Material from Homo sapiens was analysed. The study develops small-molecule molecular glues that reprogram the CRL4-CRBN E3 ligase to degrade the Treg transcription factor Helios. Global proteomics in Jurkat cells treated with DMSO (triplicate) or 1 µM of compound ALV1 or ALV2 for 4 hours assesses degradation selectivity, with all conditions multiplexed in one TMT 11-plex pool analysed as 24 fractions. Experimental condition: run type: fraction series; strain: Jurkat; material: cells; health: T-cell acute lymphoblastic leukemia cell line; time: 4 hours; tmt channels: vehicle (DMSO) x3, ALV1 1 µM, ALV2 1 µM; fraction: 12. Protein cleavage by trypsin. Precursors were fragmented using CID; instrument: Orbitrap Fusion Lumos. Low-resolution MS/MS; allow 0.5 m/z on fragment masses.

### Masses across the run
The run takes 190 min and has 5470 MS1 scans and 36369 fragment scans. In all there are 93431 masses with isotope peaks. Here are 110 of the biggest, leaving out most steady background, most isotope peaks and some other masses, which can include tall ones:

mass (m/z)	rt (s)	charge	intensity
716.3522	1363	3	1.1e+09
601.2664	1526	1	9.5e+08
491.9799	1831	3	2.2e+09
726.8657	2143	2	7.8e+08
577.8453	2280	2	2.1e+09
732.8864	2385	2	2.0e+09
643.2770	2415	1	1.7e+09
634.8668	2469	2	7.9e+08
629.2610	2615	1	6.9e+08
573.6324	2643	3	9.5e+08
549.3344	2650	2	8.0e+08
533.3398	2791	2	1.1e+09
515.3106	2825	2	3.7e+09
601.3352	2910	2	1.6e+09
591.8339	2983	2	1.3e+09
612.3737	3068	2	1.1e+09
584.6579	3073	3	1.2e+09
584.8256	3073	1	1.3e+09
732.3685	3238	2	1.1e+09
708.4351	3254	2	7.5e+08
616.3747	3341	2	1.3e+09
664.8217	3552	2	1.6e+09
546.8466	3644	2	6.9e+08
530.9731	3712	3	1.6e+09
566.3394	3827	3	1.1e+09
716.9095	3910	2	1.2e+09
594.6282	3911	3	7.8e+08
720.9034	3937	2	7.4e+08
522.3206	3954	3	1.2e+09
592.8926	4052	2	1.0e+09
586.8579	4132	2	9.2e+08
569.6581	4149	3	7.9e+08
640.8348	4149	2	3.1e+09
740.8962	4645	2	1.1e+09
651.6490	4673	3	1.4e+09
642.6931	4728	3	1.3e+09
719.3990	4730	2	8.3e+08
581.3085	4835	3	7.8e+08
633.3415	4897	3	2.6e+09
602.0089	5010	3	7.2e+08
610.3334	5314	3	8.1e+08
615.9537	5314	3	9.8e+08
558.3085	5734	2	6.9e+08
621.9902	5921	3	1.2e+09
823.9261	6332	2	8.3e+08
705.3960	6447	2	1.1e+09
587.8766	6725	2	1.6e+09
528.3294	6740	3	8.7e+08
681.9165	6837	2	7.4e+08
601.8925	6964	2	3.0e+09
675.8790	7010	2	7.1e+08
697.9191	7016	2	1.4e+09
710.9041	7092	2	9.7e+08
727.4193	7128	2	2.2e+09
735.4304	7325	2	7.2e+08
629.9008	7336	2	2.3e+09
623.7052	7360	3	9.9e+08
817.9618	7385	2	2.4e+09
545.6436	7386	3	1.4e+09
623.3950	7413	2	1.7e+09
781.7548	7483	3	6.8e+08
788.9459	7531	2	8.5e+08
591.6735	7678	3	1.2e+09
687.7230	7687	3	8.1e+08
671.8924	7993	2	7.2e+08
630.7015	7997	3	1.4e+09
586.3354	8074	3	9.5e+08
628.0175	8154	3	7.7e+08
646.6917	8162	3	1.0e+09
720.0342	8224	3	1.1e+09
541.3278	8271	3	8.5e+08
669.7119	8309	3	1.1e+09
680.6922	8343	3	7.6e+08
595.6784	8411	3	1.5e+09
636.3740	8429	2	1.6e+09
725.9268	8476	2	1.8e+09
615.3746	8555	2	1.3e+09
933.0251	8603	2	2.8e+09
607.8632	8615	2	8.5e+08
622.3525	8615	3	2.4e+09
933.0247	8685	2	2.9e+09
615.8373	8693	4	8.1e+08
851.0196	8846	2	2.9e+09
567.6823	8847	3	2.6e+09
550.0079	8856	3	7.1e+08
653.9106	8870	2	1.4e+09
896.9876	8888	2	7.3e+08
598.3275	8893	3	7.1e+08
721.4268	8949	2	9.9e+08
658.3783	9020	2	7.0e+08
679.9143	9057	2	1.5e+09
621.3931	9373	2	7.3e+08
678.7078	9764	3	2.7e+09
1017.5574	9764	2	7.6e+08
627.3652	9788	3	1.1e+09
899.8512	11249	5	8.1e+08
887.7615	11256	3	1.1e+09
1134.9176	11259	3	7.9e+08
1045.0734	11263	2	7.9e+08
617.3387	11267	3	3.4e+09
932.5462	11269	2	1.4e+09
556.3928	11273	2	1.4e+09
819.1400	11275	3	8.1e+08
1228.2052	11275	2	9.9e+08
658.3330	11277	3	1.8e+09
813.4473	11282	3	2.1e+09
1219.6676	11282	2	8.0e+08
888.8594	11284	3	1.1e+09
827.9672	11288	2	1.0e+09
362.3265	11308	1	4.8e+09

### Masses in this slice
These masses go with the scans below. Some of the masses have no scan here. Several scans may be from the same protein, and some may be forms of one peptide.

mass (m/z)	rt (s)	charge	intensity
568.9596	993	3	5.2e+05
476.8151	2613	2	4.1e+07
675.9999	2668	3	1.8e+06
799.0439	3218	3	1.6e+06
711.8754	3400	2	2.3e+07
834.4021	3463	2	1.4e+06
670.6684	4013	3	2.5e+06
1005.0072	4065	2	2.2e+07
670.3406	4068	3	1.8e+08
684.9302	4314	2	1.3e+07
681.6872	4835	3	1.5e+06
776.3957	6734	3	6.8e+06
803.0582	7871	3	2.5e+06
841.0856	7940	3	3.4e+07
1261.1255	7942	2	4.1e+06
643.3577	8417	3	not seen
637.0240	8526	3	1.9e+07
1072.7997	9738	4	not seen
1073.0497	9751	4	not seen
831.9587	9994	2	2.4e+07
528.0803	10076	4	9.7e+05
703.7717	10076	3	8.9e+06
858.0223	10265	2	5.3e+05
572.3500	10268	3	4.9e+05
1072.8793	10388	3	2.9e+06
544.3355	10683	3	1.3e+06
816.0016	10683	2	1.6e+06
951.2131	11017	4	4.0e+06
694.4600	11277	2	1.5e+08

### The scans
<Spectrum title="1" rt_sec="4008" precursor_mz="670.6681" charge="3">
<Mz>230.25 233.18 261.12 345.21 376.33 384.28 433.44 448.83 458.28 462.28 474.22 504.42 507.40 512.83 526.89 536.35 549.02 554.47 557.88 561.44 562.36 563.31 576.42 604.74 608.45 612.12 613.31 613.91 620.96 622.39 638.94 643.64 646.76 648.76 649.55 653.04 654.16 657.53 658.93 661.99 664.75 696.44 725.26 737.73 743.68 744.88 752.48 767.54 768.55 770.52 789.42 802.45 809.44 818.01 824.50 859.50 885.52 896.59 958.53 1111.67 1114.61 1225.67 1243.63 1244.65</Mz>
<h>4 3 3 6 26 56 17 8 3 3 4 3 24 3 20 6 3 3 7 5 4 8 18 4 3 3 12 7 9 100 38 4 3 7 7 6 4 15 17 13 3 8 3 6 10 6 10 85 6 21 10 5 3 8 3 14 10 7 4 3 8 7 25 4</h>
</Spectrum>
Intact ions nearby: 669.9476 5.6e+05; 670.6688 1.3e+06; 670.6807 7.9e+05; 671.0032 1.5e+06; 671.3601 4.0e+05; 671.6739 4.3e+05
Labelled peaks:
m/z 376.33: y1 +K(+229.16)
m/z 507.40: y2 +M
m/z 767.54: y4 +PY
m/z 384.28: y4^2+
m/z 896.59: y5 +E
m/z 448.83: y5^2+
m/z 563.31: y7^2+ +NN(+0.98)
m/z 620.96: y8^2+ +D
m/z 345.21: b1 +(+229.16)-D
m/z 657.53: b4 +PSQ
m/z 770.52: b5 +I
m/z 885.52: b6 +D
m/z 1114.61: b8 +NN(+0.98)
m/z 557.88: b8^2+
m/z 1243.63: b9 +E
m/z 622.39: b9^2+
m/z 818.01: b12^2+ +PYM
m/z 824.50: y12-H2O^2+
m/z 1225.67: b9-H2O
m/z 613.31: b9-H2O^2+
m/z 661.99: b10-H2O^2+
m/z 743.68: b11-H2O^2+
m/z 752.48: b5-H2O or b11^2+
m/z 768.55: y4 isotope
m/z 1244.65: b9 isotope
Match: (+229.16)-DPSQIDNN(+0.98)EPYMK(+229.16), low, 60% / (+229.16)-DPSQIDN(+0.98)NEPYMK(+229.16), low, 40%
The peaks do not settle the modification site.
Protein: Eukaryotic translation initiation factor 3 subunit I (EIF3I, Q13347)

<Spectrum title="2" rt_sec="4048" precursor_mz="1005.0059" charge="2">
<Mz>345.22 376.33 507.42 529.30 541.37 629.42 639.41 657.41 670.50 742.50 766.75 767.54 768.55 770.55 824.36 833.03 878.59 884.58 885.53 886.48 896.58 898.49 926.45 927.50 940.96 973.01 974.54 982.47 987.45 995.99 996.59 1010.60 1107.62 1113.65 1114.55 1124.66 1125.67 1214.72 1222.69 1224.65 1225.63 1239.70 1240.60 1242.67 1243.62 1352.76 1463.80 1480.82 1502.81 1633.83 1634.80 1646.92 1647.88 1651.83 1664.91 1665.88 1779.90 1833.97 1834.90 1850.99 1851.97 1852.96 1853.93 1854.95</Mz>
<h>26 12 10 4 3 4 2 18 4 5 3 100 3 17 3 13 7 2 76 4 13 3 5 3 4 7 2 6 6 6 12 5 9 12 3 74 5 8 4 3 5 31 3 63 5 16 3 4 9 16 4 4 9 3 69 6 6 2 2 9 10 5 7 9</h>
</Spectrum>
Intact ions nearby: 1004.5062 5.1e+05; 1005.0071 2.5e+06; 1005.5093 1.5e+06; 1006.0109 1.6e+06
Labelled peaks:
m/z 376.33: y1 +K(+229.16)
m/z 507.42: y2 +M
m/z 670.50: y3 +Y
m/z 767.54: y4 +P
m/z 896.58: y5 +E
m/z 1010.60: y6 +N
m/z 1124.66: y7 +N
m/z 1239.70: y8 +D
m/z 1352.76: y9 +I
m/z 1480.82: y10 +Q
m/z 1664.91: y12 +PS
m/z 833.03: y12^2+
m/z 345.22: b1 +(+229.16)-D
m/z 529.30: b3 +PS
m/z 657.41: b4 +Q
m/z 770.55: b5 +I
m/z 885.53: b6 +D
m/z 1113.65: b8 +NN
m/z 1242.67: b9 +E
m/z 1502.81: b11 +PY
m/z 1633.83: b12 +M
m/z 878.59: y5-H2O
m/z 1107.62: y7-NH3
m/z 1222.69: y8-NH3
m/z 1463.80: y10-NH3
m/z 1646.92: y12-H2O
m/z 1647.88: y12-NH3
m/z 639.41: b4-H2O
m/z 982.47: b7-NH3
m/z 1224.65: b9-H2O
m/z 1225.63: b9-NH3
m/z 629.42: a4
m/z 742.50: a5
m/z 1214.72: a9
m/z 768.55: y4 isotope
m/z 886.48: b6 isotope
m/z 1114.55: b8 isotope
m/z 1125.67: y7 isotope
m/z 1240.60: y8 isotope
m/z 1243.62: b9 isotope
m/z 1634.80: b12 isotope
m/z 1665.88: y12 isotope
Match: (+229.16)-DPSQIDNNEPYMK(+229.16), high, 99%
Protein: Eukaryotic translation initiation factor 3 subunit I (EIF3I, Q13347)

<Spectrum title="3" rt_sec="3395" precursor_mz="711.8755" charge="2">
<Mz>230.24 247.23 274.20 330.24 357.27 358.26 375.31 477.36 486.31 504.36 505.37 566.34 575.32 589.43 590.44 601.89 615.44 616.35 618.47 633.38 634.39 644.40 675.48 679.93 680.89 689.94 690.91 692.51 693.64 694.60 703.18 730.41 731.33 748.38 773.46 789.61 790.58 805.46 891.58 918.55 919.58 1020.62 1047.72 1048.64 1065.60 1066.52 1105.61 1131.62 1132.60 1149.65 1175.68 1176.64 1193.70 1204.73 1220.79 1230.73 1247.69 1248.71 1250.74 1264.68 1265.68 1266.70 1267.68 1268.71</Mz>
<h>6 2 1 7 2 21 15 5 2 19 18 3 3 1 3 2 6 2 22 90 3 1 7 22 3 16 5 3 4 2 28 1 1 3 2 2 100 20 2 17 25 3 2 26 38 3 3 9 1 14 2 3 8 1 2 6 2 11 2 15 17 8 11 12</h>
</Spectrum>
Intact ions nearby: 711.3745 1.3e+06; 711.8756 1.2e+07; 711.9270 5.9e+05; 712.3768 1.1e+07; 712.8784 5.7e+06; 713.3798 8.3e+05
Labelled peaks:
m/z 633.38: y3 +QEK(+229.16)
m/z 918.55: y6 +NGN
m/z 1065.60: y7 +M(+15.99)
m/z 358.26: b1 +(+229.16)-Q
m/z 790.58: b5
m/z 615.44: y3-H2O
m/z 1048.64: y7-NH3
m/z 330.24: a1
m/z 477.36: a2
m/z 505.37: b2 or y2
m/z 703.18: p-H2O^2+
m/z 634.39: y3 isotope
m/z 1066.52: y7 isotope
Match: (+229.16)-QM(+15.99)NGNQEK(+229.16), fairly high, 85%
Protein: Partitioning defective 3 homolog (PARD3, Q8TEW0)

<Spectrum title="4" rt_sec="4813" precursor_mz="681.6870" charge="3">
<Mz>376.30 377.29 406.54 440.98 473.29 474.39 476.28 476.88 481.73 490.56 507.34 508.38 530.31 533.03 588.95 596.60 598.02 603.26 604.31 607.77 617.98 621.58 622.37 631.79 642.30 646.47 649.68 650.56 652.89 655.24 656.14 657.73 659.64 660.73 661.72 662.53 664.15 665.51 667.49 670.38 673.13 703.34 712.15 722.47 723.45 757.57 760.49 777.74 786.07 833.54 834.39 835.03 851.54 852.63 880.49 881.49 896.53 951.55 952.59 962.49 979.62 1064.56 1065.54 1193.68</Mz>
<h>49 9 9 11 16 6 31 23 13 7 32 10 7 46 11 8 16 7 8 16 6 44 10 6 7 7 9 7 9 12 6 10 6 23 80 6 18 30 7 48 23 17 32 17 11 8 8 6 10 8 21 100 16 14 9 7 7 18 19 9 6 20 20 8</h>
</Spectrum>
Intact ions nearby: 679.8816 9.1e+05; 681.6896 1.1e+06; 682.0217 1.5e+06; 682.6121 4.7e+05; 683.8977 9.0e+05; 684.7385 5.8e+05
Labelled peaks:
m/z 376.30: y1 +K(+229.16)
m/z 507.34: y2 +M
m/z 621.58: y3 +N
m/z 722.47: y4 +T
m/z 851.54: y5 +E
m/z 979.62: y6 +Q
m/z 490.56: y6^2+
m/z 646.47: y9^2+ +QAL
m/z 880.49: b5
m/z 951.55: b6 +A
m/z 476.28: b6^2+
m/z 1064.56: b7 +L
m/z 533.03: b7^2+
m/z 661.72: b9^2+ +QE
m/z 712.15: b10^2+ +T
m/z 833.54: y5-H2O
m/z 377.29: y1 isotope
m/z 508.38: y2 isotope
m/z 881.49: b5 isotope
Match: (+229.16)-ETEYQALQETNMK(+229.16), high, 99%
Protein: Thyroid receptor-interacting protein 11 (TRIP11, Q15643)

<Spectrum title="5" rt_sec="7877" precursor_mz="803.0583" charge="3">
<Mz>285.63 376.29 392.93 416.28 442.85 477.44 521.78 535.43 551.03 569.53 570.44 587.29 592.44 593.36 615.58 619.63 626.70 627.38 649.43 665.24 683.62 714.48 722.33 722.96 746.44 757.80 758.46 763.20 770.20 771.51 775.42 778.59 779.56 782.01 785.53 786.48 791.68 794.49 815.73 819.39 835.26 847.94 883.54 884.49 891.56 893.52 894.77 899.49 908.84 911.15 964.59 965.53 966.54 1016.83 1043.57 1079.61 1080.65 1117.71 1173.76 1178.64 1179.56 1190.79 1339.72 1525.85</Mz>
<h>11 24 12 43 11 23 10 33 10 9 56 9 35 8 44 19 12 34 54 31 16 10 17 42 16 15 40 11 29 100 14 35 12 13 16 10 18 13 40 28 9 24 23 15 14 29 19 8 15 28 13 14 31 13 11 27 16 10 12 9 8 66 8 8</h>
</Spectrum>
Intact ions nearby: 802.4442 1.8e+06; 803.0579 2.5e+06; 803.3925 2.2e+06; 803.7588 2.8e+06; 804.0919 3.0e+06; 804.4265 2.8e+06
Labelled peaks:
m/z 376.29: y1 +K(+229.16)
m/z 477.44: y2 +T
m/z 592.44: y3 +D
m/z 778.59: y4 +W
m/z 893.52: y5 +D
m/z 964.59: y6 +A
m/z 1079.61: y7 +D
m/z 1178.64: y8 +V
m/z 763.20: y10^2+ +WC(+57.02)
m/z 847.94: y12^2+ +AV
m/z 392.93: b6^2+
m/z 883.54: b7 +V
m/z 535.43: b8^2+ +W
m/z 615.58: b9^2+ +C(+57.02)
m/z 665.24: b10^2+ +V
m/z 722.33: b11^2+ +D
m/z 757.80: b12^2+ +A
m/z 815.73: b13^2+ +D
m/z 908.84: b14^2+ +W
m/z 1016.83: b16^2+ +DT
m/z 899.49: b14-H2O^2+
m/z 593.36: y3 isotope
m/z 779.56: y4 isotope
m/z 884.49: b7 isotope
m/z 1080.65: y7 isotope
m/z 1179.56: y8 isotope
Match: (+229.16)-MGHTGAVWC(+57.02)VDADWDTK(+229.16), high, 99%
Protein: Eukaryotic translation initiation factor 3 subunit I (EIF3I, Q13347)

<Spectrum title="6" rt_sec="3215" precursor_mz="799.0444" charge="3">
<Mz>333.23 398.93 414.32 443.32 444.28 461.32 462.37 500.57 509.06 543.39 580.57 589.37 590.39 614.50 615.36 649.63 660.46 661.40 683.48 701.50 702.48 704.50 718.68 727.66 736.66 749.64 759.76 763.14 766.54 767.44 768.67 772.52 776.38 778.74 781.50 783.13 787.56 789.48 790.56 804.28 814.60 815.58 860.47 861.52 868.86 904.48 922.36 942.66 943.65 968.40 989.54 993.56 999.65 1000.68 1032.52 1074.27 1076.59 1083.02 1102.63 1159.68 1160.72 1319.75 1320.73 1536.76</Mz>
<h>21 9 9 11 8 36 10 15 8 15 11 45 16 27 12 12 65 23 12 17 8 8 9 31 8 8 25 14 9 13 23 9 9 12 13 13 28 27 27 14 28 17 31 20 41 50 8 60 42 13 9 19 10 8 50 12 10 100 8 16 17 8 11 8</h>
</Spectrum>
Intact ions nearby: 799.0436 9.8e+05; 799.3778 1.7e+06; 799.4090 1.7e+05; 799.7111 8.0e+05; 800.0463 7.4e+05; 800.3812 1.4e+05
Labelled peaks:
m/z 333.23: y3 +TGR
m/z 461.32: y4 +Q
m/z 589.37: y5 +Q
m/z 660.46: y6 +A
m/z 789.48: y7 +E
m/z 860.47: y8 +A
m/z 989.54: y9 +E
m/z 1076.59: y10 +S
m/z 727.66: y13^2+ +GC(+57.02)C(+57.02)
m/z 414.32: b2 +(+229.16)-AI
m/z 543.39: b3 +E
m/z 614.50: b4 +A
m/z 701.50: b5 +S
m/z 814.60: b6 +L
m/z 942.66: b7 +Q
m/z 999.65: b8 +G
m/z 500.57: b8^2+
m/z 1159.68: b9 +C(+57.02)
m/z 580.57: b9^2+
m/z 1319.75: b10 +C(+57.02)
m/z 768.67: b12^2+ +SE
m/z 804.28: b13^2+ +A
m/z 868.86: b14^2+ +E
m/z 443.32: y4-H2O
m/z 772.52: y7-NH3
m/z 683.48: b5-H2O
m/z 462.37: y4 isotope
m/z 590.39: y5 isotope
m/z 615.36: b4 isotope
m/z 661.40: y6 isotope
m/z 702.48: b5 isotope
m/z 815.58: b6 isotope
m/z 861.52: y8 isotope
m/z 943.65: b7 isotope
m/z 1000.68: b8 isotope
Match: (+229.16)-AIEASLQGC(+57.02)C(+57.02)SEAEAQQTGR, high, 99%
Protein: Granule associated Rac and RHOG effector protein 1 (GARRE1, O15063)

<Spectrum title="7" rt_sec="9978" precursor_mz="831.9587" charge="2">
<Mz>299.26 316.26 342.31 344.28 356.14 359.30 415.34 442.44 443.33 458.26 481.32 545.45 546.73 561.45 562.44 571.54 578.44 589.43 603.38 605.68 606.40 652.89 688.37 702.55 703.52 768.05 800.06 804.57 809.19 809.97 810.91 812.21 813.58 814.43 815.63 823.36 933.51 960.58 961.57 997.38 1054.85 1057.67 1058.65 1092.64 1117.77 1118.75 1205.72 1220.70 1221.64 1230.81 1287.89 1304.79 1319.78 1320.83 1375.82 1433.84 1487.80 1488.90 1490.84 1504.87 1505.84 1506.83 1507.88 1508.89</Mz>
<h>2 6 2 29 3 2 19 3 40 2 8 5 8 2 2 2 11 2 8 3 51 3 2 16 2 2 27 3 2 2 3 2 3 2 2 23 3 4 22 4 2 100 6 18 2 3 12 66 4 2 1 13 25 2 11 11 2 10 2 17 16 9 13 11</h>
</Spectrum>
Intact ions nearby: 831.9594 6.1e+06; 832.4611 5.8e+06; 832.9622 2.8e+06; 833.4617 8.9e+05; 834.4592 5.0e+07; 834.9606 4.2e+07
Labelled peaks:
m/z 359.30: y3 +ALR
m/z 458.26: y4 +V
m/z 571.54: y5 +I
m/z 702.55: y6 +M
m/z 960.58: y8 +EE
m/z 1057.67: y9 +P
m/z 1220.70: y10 +Y
m/z 1319.78: y11 +V
m/z 344.28: b1 +(+229.16)-N
m/z 443.33: b2 +V
m/z 606.40: b3 +Y
m/z 703.52: b4 +P
m/z 961.57: b6 +EE
m/z 1092.64: b7 +M
m/z 1205.72: b8 +I
m/z 1304.79: b9 +V
m/z 1375.82: b10 +A
m/z 1488.90: b11 +L
m/z 813.58: y7-H2O
m/z 589.43: b3-NH3
m/z 316.26: a1
m/z 415.34: a2
m/z 578.44: a3
m/z 804.57: a5
m/z 933.51: a6
m/z 823.36: p-H2O^2+
m/z 1058.65: y9 isotope
m/z 1221.64: y10 isotope
m/z 1320.83: y11 isotope
Match: (+229.16)-NVYPEEMIVALR, high, 99%
Protein: Regulation of nuclear pre-mRNA domain-containing protein 2 (RPRD2, Q5VT52)

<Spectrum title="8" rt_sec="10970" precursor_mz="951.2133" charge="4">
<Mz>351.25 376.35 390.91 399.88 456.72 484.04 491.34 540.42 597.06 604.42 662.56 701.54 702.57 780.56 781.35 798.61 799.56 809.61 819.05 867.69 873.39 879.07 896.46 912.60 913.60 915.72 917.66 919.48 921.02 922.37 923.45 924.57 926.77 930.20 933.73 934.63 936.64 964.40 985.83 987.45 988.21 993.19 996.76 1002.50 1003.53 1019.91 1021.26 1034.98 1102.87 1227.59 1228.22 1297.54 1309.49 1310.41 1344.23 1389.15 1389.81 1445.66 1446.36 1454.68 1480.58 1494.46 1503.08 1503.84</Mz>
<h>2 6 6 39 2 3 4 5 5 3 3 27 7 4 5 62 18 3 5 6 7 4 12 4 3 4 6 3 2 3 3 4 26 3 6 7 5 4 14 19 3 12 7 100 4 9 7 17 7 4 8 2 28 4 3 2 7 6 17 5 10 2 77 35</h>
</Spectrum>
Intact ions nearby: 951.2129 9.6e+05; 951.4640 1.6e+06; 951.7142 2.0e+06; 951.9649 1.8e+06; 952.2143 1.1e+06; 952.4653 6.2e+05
Labelled peaks:
m/z 376.35: y1 +K(+229.16)
m/z 491.34: y2 +D
m/z 604.42: y3 +L
m/z 701.54: y4 +P
m/z 351.25: y4^2+
m/z 798.61: y5 +P
m/z 399.88: y5^2+
m/z 912.60: y6 +N
m/z 540.42: b7^2+
m/z 879.07: b12^2+
m/z 985.83: b14^2+ +NV
m/z 1227.59: b18^2+
m/z 1309.49: b19^2+ +Y
m/z 1389.15: b20^2+ +C(+57.02)
m/z 1445.66: b21^2+ +L
m/z 1503.08: b22^2+ +N
m/z 1002.50: b22^3+
m/z 780.56: y5-H2O
m/z 926.77: b20^3+ or b13-H2O^2+
m/z 702.57: y4 isotope
m/z 799.56: y5 isotope
m/z 913.60: y6 isotope
Match: (+229.16)-HEPNMQLLC(+57.02)DEC(+57.02)NVAYHIYC(+57.02)LNPPLDK(+229.16), high, 99%
Protein: E3 ubiquitin-protein ligase UHRF2 (UHRF2, Q96PU4)

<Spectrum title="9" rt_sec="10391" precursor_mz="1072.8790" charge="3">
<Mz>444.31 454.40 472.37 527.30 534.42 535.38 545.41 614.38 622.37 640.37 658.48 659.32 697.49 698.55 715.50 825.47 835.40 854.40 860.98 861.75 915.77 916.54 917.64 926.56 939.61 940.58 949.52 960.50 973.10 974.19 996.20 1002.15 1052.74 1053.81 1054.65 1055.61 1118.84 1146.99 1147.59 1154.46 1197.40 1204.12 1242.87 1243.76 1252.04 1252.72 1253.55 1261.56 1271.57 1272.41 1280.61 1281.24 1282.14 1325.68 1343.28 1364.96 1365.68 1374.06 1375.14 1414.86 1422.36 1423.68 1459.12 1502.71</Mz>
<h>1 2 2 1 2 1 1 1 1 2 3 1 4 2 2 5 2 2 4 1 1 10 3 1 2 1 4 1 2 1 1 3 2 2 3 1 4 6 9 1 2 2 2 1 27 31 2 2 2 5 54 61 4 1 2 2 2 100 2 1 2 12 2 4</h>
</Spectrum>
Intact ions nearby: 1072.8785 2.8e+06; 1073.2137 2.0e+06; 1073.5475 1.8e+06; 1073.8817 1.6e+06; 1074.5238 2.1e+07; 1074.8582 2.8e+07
Labelled peaks:
m/z 534.42: y3 +SAK(+229.16)
m/z 825.47: y5 +QY
m/z 939.61: y6 +N
m/z 1280.61: y22^2+
m/z 472.37: b5
m/z 658.48: b6 +W
m/z 715.50: b7 +G
m/z 1252.04: y21^2+ or b24-H2O^2+
m/z 659.32: b6 isotope
m/z 940.58: y6 isotope
Match: ITSAVWGPLGEC(+57.02)IIAGHESGELNQYSAK(+229.16), high, 99%
Protein: Eukaryotic translation initiation factor 3 subunit I (EIF3I, Q13347)

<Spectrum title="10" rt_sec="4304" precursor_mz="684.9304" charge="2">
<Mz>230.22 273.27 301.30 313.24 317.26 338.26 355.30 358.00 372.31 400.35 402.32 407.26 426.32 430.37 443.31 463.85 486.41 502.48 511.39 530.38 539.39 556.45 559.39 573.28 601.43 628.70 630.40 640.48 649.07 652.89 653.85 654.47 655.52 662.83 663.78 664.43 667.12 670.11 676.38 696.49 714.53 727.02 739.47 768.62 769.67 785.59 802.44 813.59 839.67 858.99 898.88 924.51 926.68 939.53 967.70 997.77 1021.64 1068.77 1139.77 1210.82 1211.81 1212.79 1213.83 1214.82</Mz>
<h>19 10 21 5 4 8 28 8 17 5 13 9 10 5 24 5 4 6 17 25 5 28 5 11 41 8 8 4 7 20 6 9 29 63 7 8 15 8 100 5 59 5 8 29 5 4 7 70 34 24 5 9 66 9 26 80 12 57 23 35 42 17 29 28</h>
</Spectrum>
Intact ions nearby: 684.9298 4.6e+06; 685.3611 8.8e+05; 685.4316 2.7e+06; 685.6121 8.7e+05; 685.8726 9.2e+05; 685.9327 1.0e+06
Labelled peaks: nothing assigned
Match: no reliable match

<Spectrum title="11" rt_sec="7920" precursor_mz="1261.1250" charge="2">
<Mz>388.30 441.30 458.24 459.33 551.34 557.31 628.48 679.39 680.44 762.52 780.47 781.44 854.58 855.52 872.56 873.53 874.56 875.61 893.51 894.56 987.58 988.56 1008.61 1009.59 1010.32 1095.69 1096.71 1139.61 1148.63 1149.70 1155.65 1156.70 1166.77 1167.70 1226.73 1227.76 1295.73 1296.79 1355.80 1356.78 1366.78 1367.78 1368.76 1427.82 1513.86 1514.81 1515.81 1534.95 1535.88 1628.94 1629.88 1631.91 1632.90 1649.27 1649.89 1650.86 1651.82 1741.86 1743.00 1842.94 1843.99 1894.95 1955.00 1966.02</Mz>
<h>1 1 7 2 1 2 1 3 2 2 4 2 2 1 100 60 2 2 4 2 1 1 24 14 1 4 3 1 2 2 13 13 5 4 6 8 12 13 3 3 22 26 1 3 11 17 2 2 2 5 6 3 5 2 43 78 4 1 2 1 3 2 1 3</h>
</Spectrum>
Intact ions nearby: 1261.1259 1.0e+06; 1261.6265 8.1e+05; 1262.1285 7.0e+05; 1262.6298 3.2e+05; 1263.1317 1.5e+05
Labelled peaks:
m/z 458.24: y4
m/z 628.48: y6 +AV
m/z 872.56: y8 +PF
m/z 987.58: y9 +D
m/z 1155.65: y11 +PA
m/z 1226.73: y12 +A
m/z 1355.80: y13 +E
m/z 1513.86: y15 +SA
m/z 1628.94: y16 +D
m/z 388.30: b2 +(+229.16)-SA
m/z 679.39: b4 +YQ
m/z 780.47: b5 +T
m/z 893.51: b6 +I
m/z 1008.61: b7 +D
m/z 1095.69: b8 +S
m/z 1166.77: b9 +A
m/z 1295.73: b10 +E
m/z 1366.78: b11 +A
m/z 1534.95: b13 +PA
m/z 1649.89: b14 +D
m/z 762.52: b5-H2O
m/z 1148.63: b9-H2O
m/z 1631.91: b14-H2O
m/z 1632.90: b14-NH3
m/z 459.33: y4 isotope
m/z 680.44: b4 isotope
m/z 781.44: b5 isotope
m/z 873.53: y8 isotope
m/z 894.56: b6 isotope
m/z 1009.59: b7 isotope
m/z 1167.70: b9 isotope
Match: (+229.16)-SAYQTIDSAEAPADPFAVPEGR, high, 99%
Protein: Type-1 angiotensin II receptor-associated protein (AGTRAP, Q6RW13)

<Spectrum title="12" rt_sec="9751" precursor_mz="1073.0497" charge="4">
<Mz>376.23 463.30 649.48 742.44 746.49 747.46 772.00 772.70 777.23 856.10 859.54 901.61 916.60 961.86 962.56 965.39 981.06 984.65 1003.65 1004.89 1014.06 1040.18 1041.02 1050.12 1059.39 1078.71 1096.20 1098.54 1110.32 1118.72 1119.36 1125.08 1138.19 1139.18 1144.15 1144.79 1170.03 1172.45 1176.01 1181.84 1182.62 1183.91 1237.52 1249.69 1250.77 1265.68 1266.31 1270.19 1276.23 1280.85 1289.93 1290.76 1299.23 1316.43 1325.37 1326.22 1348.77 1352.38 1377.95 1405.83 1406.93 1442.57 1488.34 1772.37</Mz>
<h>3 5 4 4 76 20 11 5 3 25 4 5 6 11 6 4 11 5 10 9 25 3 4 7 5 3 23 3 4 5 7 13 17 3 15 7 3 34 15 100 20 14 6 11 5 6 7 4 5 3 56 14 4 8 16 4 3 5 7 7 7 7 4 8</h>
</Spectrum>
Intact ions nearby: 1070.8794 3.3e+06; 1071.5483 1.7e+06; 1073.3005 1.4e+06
Labelled peaks:
m/z 376.23: y1 +K(+229.16)
m/z 463.30: y2 +S
m/z 649.48: y3 +W
m/z 746.49: y4 +P
m/z 859.54: y5 +L
m/z 916.60: y6 +G
m/z 1003.65: y7 +S
m/z 1118.72: y8 +D
m/z 1249.69: y9 +M
m/z 1348.77: y10 +V
m/z 1405.83: y11 +G
m/z 772.00: y12^2+ +H
m/z 856.10: y14^2+ +AP
m/z 1237.52: y21^2+
m/z 1265.68: y22^2+ +G
m/z 901.61: y24^3+ +AT
m/z 1488.34: y27^2+ +GSE
m/z 742.44: b6
m/z 984.65: b8 +LE
m/z 1098.54: b9 +N
m/z 1078.71: b20^2+
m/z 1183.91: b22^2+ +PL
m/z 1289.93: b24^2+ +PD
m/z 1325.37: b25^2+ +A
m/z 1442.57: b27^2+ +PH
m/z 981.06: b28^3+ +G
m/z 1014.06: b29^3+ +V
m/z 1096.20: b31^3+ +MD
m/z 1125.08: b32^3+ +S
m/z 1144.15: b33^3+ +G
m/z 1772.37: b34^2+ +L
m/z 1181.84: b34^3+
m/z 1280.85: b24-H2O^2+
m/z 961.86: b27^3+ or y16^2+
m/z 747.46: y4 isotope
m/z 1250.77: y9 isotope
m/z 1406.93: y11 isotope
Match: (+229.16)-LGEAAALENNTGSEATGPSRPLPDAPHGVMDSGLPWSK(+229.16) selected as M+1, fairly high, 95%
Protein: SH3 and PX domain-containing protein 2B (SH3PXD2B, A1X283)

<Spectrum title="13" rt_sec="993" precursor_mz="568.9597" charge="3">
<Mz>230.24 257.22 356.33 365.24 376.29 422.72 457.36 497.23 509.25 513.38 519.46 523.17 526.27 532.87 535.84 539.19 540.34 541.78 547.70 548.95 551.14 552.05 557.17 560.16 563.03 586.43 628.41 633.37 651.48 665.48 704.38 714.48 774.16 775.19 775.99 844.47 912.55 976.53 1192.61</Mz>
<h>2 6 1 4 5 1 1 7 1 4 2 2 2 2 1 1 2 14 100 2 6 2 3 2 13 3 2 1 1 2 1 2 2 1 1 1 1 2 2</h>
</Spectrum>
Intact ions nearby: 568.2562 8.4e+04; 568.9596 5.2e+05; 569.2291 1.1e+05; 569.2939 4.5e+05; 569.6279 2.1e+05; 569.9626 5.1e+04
Labelled peaks:
m/z 376.29: y1 +K(+229.16)
m/z 513.38: y2 +H
m/z 257.22: y2^2+
m/z 365.24: y4^2+ +TD
m/z 586.43: b3 +(+229.16)-NIE
m/z 714.48: b4 +Q
m/z 976.53: b6 +M(+15.99)D
m/z 1192.61: b8 +TD
m/z 665.48: b9^2+ +H
m/z 563.03: p-H2O^3+
Match: (+229.16)-NIEQM(+15.99)DTDHK(+229.16), high, 99%
Protein: Thyroid receptor-interacting protein 11 (TRIP11, Q15643)

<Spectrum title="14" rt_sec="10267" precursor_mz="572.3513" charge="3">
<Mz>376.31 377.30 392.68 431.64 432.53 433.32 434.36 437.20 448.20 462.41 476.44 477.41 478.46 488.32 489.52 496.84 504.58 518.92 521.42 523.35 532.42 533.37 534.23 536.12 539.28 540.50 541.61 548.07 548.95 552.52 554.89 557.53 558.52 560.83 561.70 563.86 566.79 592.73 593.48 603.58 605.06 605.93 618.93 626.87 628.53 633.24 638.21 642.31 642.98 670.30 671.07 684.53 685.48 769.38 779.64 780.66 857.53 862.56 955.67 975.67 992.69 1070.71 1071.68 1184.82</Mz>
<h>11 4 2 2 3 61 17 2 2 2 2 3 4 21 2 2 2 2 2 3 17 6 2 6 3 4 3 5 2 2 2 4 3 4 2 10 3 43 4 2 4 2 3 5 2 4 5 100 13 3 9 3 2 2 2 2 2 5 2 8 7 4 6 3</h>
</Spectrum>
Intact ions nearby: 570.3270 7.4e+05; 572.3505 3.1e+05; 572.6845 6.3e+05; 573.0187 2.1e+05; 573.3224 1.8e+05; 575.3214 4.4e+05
Labelled peaks:
m/z 376.31: y1 +K(+229.16)
m/z 433.32: y2 +G
m/z 532.42: y3 +V
m/z 684.53: b4
m/z 955.67: b7 +N(+0.98)GV
m/z 1070.71: b8 +D
m/z 592.73: b9^2+ +L
m/z 642.31: b10^2+ +V
m/z 377.30: y1 isotope
m/z 434.36: y2 isotope
m/z 533.37: y3 isotope
Match: (+229.16)-LIEVN(+0.98)GVDLVGK(+229.16), fairly high, 90%
Protein: Partitioning defective 3 homolog (PARD3, Q8TEW0)

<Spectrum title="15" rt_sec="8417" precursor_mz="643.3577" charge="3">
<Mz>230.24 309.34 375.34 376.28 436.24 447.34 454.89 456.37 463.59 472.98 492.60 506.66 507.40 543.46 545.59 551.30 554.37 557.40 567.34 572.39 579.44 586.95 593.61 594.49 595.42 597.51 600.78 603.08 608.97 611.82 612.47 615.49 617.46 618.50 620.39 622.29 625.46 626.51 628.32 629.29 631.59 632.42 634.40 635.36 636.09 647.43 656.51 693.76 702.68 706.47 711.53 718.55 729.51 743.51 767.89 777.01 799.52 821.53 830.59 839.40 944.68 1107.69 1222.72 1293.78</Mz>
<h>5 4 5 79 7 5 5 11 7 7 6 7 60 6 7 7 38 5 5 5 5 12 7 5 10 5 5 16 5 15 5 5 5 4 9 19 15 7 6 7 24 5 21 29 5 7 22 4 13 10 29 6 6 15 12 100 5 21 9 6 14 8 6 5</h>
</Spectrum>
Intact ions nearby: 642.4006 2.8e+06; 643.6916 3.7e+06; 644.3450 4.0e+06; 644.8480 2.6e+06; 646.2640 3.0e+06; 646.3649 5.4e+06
Labelled peaks:
m/z 376.28: y1 +K(+229.16)
m/z 507.40: y2 +M
m/z 635.36: y3 +Q
m/z 706.47: y4 +A
m/z 821.53: y5 +D
m/z 456.37: b2 +(+229.16)-LL
m/z 543.46: b3 +S
m/z 656.51: b4 +L
m/z 743.51: b5 +S
m/z 830.59: b6 +S
m/z 944.68: b7 +N
m/z 472.98: b7^2+
m/z 1107.69: b8 +Y
m/z 554.37: b8^2+
m/z 1222.72: b9 +D
m/z 611.82: b9^2+
m/z 1293.78: b10 +A
m/z 647.43: b10^2+
m/z 711.53: b11^2+ +Q
m/z 777.01: b12^2+ +M
m/z 617.46: y3-H2O
m/z 603.08: b9-H2O^2+
m/z 702.68: b11-H2O^2+
m/z 767.89: b12-H2O^2+
Match: (+229.16)-LLSLSSNYDAQMK(+229.16), high, 99%
Protein: E3 ubiquitin-protein ligase HACE1 (HACE1, Q8IYU2)

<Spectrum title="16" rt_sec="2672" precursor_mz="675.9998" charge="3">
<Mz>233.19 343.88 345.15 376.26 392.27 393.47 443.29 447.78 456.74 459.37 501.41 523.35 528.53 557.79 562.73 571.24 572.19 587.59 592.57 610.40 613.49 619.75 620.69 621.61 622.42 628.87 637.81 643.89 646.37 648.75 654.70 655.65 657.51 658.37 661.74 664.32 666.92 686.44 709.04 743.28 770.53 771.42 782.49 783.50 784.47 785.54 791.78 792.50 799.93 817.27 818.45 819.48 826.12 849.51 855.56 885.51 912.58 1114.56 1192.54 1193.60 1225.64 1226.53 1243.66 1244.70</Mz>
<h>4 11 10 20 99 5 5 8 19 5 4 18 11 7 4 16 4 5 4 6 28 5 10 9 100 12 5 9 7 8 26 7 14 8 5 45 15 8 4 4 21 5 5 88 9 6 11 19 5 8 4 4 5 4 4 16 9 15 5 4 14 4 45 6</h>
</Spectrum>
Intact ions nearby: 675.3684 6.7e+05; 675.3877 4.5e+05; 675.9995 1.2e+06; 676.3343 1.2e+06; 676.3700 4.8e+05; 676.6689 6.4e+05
Relative to scan 2, the neutral mass is about 16.98 Da heavier. Recurring here: scan 2's b1, b4, b5, b6 and y1.
Labelled peaks:
m/z 376.26: y1 +K(+229.16)
m/z 523.35: y2 +M(+15.99)
m/z 686.44: y3 +Y
m/z 343.88: y3^2+
m/z 783.50: y4 +P
m/z 392.27: y4^2+
m/z 912.58: y5 +E
m/z 456.74: y5^2+
m/z 571.24: y7^2+ +NN(+0.98)
m/z 628.87: y8^2+ +D
m/z 345.15: b1 +(+229.16)-D
m/z 657.51: b4 +PSQ
m/z 770.53: b5 +I
m/z 885.51: b6 +D
m/z 443.29: b6^2+
m/z 1114.56: b8 +NN(+0.98)
m/z 557.79: b8^2+
m/z 1243.66: b9 +E
m/z 622.42: b9^2+
m/z 826.12: b12^2+ +PYM(+15.99)
m/z 1225.64: b9-H2O
m/z 613.49: b9-H2O^2+
m/z 501.41: a3
m/z 771.42: b5 isotope
m/z 784.47: y4 isotope
m/z 1226.53: b9-H2O isotope
m/z 1244.70: b9 isotope
Match: (+229.16)-DPSQIDNN(+0.98)EPYM(+15.99)K(+229.16), medium, 65% / (+229.16)-DPSQIDN(+0.98)NEPYM(+15.99)K(+229.16), very low, 35%
The peaks do not settle the modification site.
Protein: Eukaryotic translation initiation factor 3 subunit I (EIF3I, Q13347)

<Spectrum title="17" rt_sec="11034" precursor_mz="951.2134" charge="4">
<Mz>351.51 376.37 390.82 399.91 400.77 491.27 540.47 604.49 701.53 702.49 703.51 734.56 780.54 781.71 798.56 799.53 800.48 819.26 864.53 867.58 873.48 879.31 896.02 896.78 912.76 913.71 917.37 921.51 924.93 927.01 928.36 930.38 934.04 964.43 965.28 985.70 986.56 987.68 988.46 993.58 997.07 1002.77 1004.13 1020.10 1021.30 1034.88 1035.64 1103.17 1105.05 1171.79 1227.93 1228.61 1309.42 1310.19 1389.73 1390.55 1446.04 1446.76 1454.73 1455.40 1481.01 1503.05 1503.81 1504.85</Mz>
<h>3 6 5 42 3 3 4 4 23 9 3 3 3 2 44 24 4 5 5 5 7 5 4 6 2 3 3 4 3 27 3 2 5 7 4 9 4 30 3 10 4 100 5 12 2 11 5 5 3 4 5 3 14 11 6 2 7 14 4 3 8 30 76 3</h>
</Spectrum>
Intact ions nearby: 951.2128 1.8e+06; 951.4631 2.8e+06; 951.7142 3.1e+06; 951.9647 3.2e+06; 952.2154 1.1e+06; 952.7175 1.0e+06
The same precursor as scan 8. Recurring here: that scan's b22^2+, y1, y2, y3, y4, y5, y5^2+ and y6.
Labelled peaks:
m/z 376.37: y1 +K(+229.16)
m/z 491.27: y2 +D
m/z 604.49: y3 +L
m/z 701.53: y4 +P
m/z 798.56: y5 +P
m/z 399.91: y5^2+
m/z 912.76: y6 +N
m/z 540.47: b7^2+
m/z 734.56: b10^2+ +LC(+57.02)D
m/z 985.70: b14^2+
m/z 1227.93: b18^2+
m/z 1309.42: b19^2+ +Y
m/z 1503.05: b22^2+ +C(+57.02)LN
m/z 1034.88: b23^3+ +P
m/z 780.54: y5-H2O
m/z 927.01: b13-H2O^2+
m/z 702.49: y4 isotope
m/z 799.53: y5 isotope
Match: (+229.16)-HEPNMQLLC(+57.02)DEC(+57.02)NVAYHIYC(+57.02)LNPPLDK(+229.16), high, 99%
Protein: E3 ubiquitin-protein ligase UHRF2 (UHRF2, Q96PU4)

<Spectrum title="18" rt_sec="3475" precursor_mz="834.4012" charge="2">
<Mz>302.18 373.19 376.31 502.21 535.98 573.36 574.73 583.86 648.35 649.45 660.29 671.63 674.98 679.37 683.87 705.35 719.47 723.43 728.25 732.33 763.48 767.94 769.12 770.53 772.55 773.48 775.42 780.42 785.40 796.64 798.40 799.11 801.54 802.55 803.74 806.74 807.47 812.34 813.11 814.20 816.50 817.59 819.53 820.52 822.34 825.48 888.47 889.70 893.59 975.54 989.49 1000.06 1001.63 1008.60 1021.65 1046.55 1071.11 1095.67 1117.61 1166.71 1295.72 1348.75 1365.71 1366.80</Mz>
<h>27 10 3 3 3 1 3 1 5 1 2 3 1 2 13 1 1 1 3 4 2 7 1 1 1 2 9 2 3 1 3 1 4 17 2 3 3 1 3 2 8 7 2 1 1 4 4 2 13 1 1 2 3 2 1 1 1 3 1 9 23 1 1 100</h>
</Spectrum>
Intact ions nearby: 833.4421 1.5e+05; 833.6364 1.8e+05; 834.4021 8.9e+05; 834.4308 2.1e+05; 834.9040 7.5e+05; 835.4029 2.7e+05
Relative to scan 11, this peptide measures about 853.45 Da lighter. The peaks in common include that scan's b4, b5, b6, b7, b8, b9, b10 and b11. Moved by the same mass: scan 11's y11 to 302.18 (y3 here), y12 to 373.19 (y4 here), y13 to 502.21 (y5 here), y16 to 775.42 (y8 here).
Labelled peaks:
m/z 302.18: y3 +PAD
m/z 373.19: y4 +A
m/z 502.21: y5 +E
m/z 573.36: y6 +A
m/z 775.42: y8 +DS
m/z 888.47: y9 +I
m/z 679.37: b4
m/z 780.42: b5 +T
m/z 893.59: b6 +I
m/z 1008.60: b7 +D
m/z 1095.67: b8 +S
m/z 1166.71: b9 +A
m/z 1295.72: b10 +E
m/z 1366.80: b11 +A
m/z 763.48: b5-NH3
m/z 825.48: p-H2O^2+
Match: (+229.16)-SAYQTIDSAEAPAD, high, 99%
Protein: Type-1 angiotensin II receptor-associated protein (AGTRAP, Q6RW13)

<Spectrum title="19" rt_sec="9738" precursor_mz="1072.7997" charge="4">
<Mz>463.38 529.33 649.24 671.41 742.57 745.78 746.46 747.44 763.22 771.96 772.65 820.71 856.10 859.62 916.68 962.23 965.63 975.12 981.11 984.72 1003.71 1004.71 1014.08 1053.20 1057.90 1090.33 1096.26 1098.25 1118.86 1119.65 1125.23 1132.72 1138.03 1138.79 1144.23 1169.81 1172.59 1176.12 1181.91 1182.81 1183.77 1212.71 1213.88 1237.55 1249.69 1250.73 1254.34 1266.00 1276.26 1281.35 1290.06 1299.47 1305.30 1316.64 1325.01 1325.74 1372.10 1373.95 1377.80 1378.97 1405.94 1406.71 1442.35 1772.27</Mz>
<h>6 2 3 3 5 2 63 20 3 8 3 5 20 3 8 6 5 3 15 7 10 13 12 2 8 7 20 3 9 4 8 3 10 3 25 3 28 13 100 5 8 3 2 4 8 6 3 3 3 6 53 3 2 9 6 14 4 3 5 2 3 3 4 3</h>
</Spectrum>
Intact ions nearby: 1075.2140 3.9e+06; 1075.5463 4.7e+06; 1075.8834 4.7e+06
Labelled peaks:
m/z 463.38: y2 +SK(+229.16)
m/z 746.46: y4 +PW
m/z 859.62: y5 +L
m/z 916.68: y6 +G
m/z 1003.71: y7 +S
m/z 1118.86: y8 +D
m/z 1249.69: y9 +M
m/z 1405.94: y11 +GV
m/z 771.96: y12^2+ +H
m/z 856.10: y14^2+ +AP
m/z 1237.55: y21^2+
m/z 1266.00: y22^2+ +G
m/z 529.33: b3 +(+229.16)-LGE
m/z 671.41: b5 +AA
m/z 742.57: b6 +A
m/z 984.72: b8 +LE
m/z 1212.71: b10 +NN
m/z 1183.77: b22^2+
m/z 1290.06: b24^2+ +PD
m/z 1373.95: b26^2+ +AP
m/z 1442.35: b27^2+ +H
m/z 981.11: b28^3+ +G
m/z 1014.08: b29^3+ +V
m/z 1096.26: b31^3+ +MD
m/z 1125.23: b32^3+ +S
m/z 1144.23: b33^3+ +G
m/z 1772.27: b34^2+ +L
m/z 1181.91: b34^3+
m/z 1316.64: y23^2+ or b25-H2O^2+
m/z 747.44: y4 isotope
m/z 1213.88: b10 isotope
m/z 1250.73: y9 isotope
Match: (+229.16)-LGEAAALENNTGSEATGPSRPLPDAPHGVMDSGLPWSK(+229.16), high, 99%
Protein: SH3 and PX domain-containing protein 2B (SH3PXD2B, A1X283)

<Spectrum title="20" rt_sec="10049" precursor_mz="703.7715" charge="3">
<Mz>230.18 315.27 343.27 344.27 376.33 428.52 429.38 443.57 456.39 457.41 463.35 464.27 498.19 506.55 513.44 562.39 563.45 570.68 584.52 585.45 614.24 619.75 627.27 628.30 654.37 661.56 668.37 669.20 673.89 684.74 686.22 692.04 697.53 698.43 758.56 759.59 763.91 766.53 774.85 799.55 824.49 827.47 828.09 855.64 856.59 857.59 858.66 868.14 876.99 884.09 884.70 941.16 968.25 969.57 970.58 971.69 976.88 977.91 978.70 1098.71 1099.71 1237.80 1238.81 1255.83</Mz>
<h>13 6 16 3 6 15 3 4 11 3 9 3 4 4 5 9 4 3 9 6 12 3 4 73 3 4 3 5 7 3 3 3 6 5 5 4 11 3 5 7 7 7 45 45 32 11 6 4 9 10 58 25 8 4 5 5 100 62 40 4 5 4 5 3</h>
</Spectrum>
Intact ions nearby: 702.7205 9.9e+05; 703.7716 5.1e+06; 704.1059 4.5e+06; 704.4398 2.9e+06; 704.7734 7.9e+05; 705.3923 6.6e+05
Labelled peaks:
m/z 376.33: y1 +K(+229.16)
m/z 463.35: y2 +S
m/z 562.39: y3 +V
m/z 661.56: y4 +V
m/z 758.56: y5 +P
m/z 855.64: y6 +P
m/z 506.55: y7^2+ +R
m/z 763.91: y11^2+
m/z 827.47: y13^2+ +GA
m/z 884.09: y14^2+ +L
m/z 343.27: b1 +(+229.16)-L
m/z 456.39: b2 +L
m/z 513.44: b3 +G
m/z 584.52: b4 +A
m/z 697.53: b5 +L
m/z 970.58: b7 +C(+57.02)L
m/z 1098.71: b8 +Q
m/z 628.30: b9^2+ +R
m/z 1237.80: b9-NH3
m/z 315.27: a1
m/z 428.52: y6^2+ or a2
m/z 457.41: b2 isotope
m/z 464.27: y2 isotope
m/z 563.45: y3 isotope
Match: (+229.16)-LLGALC(+57.02)LQRPPVVSK(+229.16), high, 99%
Protein: Large ribosomal subunit protein mL46 (MRPL46, Q9H2W6)

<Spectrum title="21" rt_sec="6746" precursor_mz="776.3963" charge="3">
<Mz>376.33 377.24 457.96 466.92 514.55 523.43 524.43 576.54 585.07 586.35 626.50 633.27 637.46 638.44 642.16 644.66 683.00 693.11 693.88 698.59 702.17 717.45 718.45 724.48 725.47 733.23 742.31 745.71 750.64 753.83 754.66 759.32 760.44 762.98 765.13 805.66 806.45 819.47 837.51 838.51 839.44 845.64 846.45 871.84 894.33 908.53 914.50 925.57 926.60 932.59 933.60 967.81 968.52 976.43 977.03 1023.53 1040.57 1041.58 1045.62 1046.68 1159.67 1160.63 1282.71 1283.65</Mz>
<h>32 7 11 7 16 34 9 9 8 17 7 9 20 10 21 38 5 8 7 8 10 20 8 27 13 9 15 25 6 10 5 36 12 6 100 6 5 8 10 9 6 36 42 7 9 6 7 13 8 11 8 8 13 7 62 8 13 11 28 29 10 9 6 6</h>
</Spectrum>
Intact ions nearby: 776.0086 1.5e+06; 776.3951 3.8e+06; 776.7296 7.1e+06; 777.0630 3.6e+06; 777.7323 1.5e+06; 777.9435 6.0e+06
Labelled peaks:
m/z 376.33: y1 +K(+229.16)
m/z 523.43: y2 +F
m/z 637.46: y3 +N
m/z 724.48: y4 +S
m/z 838.51: y5 +N
m/z 925.57: y6 +S
m/z 1040.57: y7 +D
m/z 585.07: y8^2+ +Q
m/z 1282.71: y9 +N
m/z 642.16: y9^2+
m/z 698.59: y10^2+ +L
m/z 742.31: y11^2+ +S
m/z 586.35: b3 +(+229.16)-NEL
m/z 717.45: b4 +M
m/z 932.59: b6 +QS
m/z 1045.62: b7 +L
m/z 1159.67: b8 +N
m/z 644.66: b9^2+ +Q
m/z 702.17: b10^2+ +D
m/z 745.71: b11^2+ +S
m/z 976.43: b15^2+
m/z 908.53: y6-NH3
m/z 1023.53: y7-NH3
m/z 914.50: b6-H2O
m/z 693.11: b10-H2O^2+
m/z 845.64: b5 or b13^2+
m/z 377.24: y1 isotope
m/z 524.43: y2 isotope
m/z 638.44: y3 isotope
m/z 718.45: b4 isotope
m/z 725.47: y4 isotope
m/z 839.44: y5 isotope
m/z 926.60: y6 isotope
m/z 933.60: b6 isotope
m/z 1160.63: b8 isotope
Match: (+229.16)-NELMQSLNQDSNSNFK(+229.16), high, 99%
Protein: Thyroid receptor-interacting protein 11 (TRIP11, Q15643)

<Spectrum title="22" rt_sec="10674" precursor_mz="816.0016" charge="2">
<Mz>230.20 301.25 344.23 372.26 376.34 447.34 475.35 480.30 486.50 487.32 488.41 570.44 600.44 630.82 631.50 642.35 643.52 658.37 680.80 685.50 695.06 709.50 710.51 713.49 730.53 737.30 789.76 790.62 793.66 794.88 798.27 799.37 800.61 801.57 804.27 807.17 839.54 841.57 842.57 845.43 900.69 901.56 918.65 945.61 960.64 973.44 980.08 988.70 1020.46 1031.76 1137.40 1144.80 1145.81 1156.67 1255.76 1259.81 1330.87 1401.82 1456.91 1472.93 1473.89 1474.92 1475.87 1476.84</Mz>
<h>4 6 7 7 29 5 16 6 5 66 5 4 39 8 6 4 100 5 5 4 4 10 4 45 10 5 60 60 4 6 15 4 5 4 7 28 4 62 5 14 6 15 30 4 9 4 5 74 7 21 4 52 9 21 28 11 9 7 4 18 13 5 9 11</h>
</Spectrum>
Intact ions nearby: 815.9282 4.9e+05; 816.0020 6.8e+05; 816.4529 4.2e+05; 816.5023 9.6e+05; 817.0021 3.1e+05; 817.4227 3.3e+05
Labelled peaks:
m/z 376.34: y1 +K(+229.16)
m/z 475.35: y2 +V
m/z 643.52: y4 +PA
m/z 918.65: y6 +QF
m/z 1031.76: y7 +L
m/z 1144.80: y8 +L
m/z 1259.81: y9 +D
m/z 630.82: y9^2+
m/z 1330.87: y10 +A
m/z 301.25: b1 +(+229.16)-A
m/z 372.26: b2 +A
m/z 487.32: b3 +D
m/z 600.44: b4 +L
m/z 713.49: b5 +L
m/z 841.57: b6 +Q
m/z 988.70: b7 +F
m/z 1156.67: b9 +PA
m/z 1255.76: b10 +V
m/z 900.69: y6-H2O
m/z 901.56: y6-NH3
m/z 344.23: a2
m/z 685.50: a5
m/z 960.64: a7
m/z 807.17: p-H2O^2+
m/z 488.41: b3 isotope
m/z 842.57: b6 isotope
m/z 1145.81: y8 isotope
Match: (+229.16)-AADLLQFPAVK(+229.16), high, 99%
Protein: Kelch-like protein 21 (KLHL21, Q9UJP4)

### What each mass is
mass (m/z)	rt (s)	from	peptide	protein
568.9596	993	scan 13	(+229.16)-NIEQM(+15.99)DTDHK(+229.16)	TRIP11
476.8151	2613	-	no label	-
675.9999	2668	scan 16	(+229.16)-DPSQIDNN(+0.98)EPYM(+15.99)K(+229.16) (site uncertain)	EIF3I
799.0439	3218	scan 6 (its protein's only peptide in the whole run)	(+229.16)-AIEASLQGC(+57.02)C(+57.02)SEAEAQQTGR	GARRE1 (rests on one peptide)
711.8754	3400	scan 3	(+229.16)-QM(+15.99)NGNQEK(+229.16)	PARD3
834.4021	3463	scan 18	(+229.16)-SAYQTIDSAEAPAD	AGTRAP
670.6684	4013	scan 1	(+229.16)-DPSQIDNN(+0.98)EPYMK(+229.16) (site uncertain)	EIF3I
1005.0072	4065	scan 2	(+229.16)-DPSQIDNNEPYMK(+229.16)	EIF3I
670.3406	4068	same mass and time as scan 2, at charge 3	(+229.16)-DPSQIDNNEPYMK(+229.16)	EIF3I
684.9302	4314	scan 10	no label	-
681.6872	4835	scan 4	(+229.16)-ETEYQALQETNMK(+229.16)	TRIP11
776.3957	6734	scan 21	(+229.16)-NELMQSLNQDSNSNFK(+229.16)	TRIP11
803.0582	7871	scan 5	(+229.16)-MGHTGAVWC(+57.02)VDADWDTK(+229.16)	EIF3I
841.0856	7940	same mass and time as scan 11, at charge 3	(+229.16)-SAYQTIDSAEAPADPFAVPEGR	AGTRAP
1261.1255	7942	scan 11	(+229.16)-SAYQTIDSAEAPADPFAVPEGR	AGTRAP
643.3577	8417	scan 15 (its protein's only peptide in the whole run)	(+229.16)-LLSLSSNYDAQMK(+229.16)	HACE1 (rests on one peptide)
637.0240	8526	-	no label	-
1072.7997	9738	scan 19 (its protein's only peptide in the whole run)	(+229.16)-LGEAAALENNTGSEATGPSRPLPDAPHGVMDSGLPWSK(+229.16)	SH3PXD2B (rests on one peptide)
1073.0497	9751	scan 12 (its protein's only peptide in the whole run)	(+229.16)-LGEAAALENNTGSEATGPSRPLPDAPHGVMDSGLPWSK(+229.16) selected as M+1	SH3PXD2B (rests on one peptide)
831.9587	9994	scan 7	(+229.16)-NVYPEEMIVALR	RPRD2
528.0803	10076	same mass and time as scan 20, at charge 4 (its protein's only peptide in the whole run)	(+229.16)-LLGALC(+57.02)LQRPPVVSK(+229.16)	MRPL46 (rests on one peptide)
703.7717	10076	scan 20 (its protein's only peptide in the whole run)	(+229.16)-LLGALC(+57.02)LQRPPVVSK(+229.16)	MRPL46 (rests on one peptide)
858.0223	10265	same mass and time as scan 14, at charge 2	(+229.16)-LIEVN(+0.98)GVDLVGK(+229.16)	PARD3
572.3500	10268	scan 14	(+229.16)-LIEVN(+0.98)GVDLVGK(+229.16)	PARD3
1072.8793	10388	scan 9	ITSAVWGPLGEC(+57.02)IIAGHESGELNQYSAK(+229.16)	EIF3I
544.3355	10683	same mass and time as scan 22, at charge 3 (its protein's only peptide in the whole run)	(+229.16)-AADLLQFPAVK(+229.16)	KLHL21 (rests on one peptide)
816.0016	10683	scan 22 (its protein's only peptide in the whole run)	(+229.16)-AADLLQFPAVK(+229.16)	KLHL21 (rests on one peptide)
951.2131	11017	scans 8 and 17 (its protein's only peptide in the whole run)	(+229.16)-HEPNMQLLC(+57.02)DEC(+57.02)NVAYHIYC(+57.02)LNPPLDK(+229.16)	UHRF2 (rests on one peptide)
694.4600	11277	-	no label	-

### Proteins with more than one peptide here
- Scans 1, 2, 5, 9 and 16: 3 peptides of Eukaryotic translation initiation factor 3 subunit I (EIF3I, Q13347). These scans cover residues 49-65, 129-141 and 149-176 of its 325 residues.
- Scans 3 and 14: 2 peptides of Partitioning defective 3 homolog (PARD3, Q8TEW0). These scans cover residues 511-522 and 977-984 of its 1356 residues.
- Scans 4, 13 and 21: 3 peptides of Thyroid receptor-interacting protein 11 (TRIP11, Q15643). These scans cover residues 625-640, 781-790 and 1476-1488 of its 1979 residues.
- Scans 11 and 18: 2 peptides of Type-1 angiotensin II receptor-associated protein (AGTRAP, Q6RW13). These scans cover residues 131-152 of its 159 residues.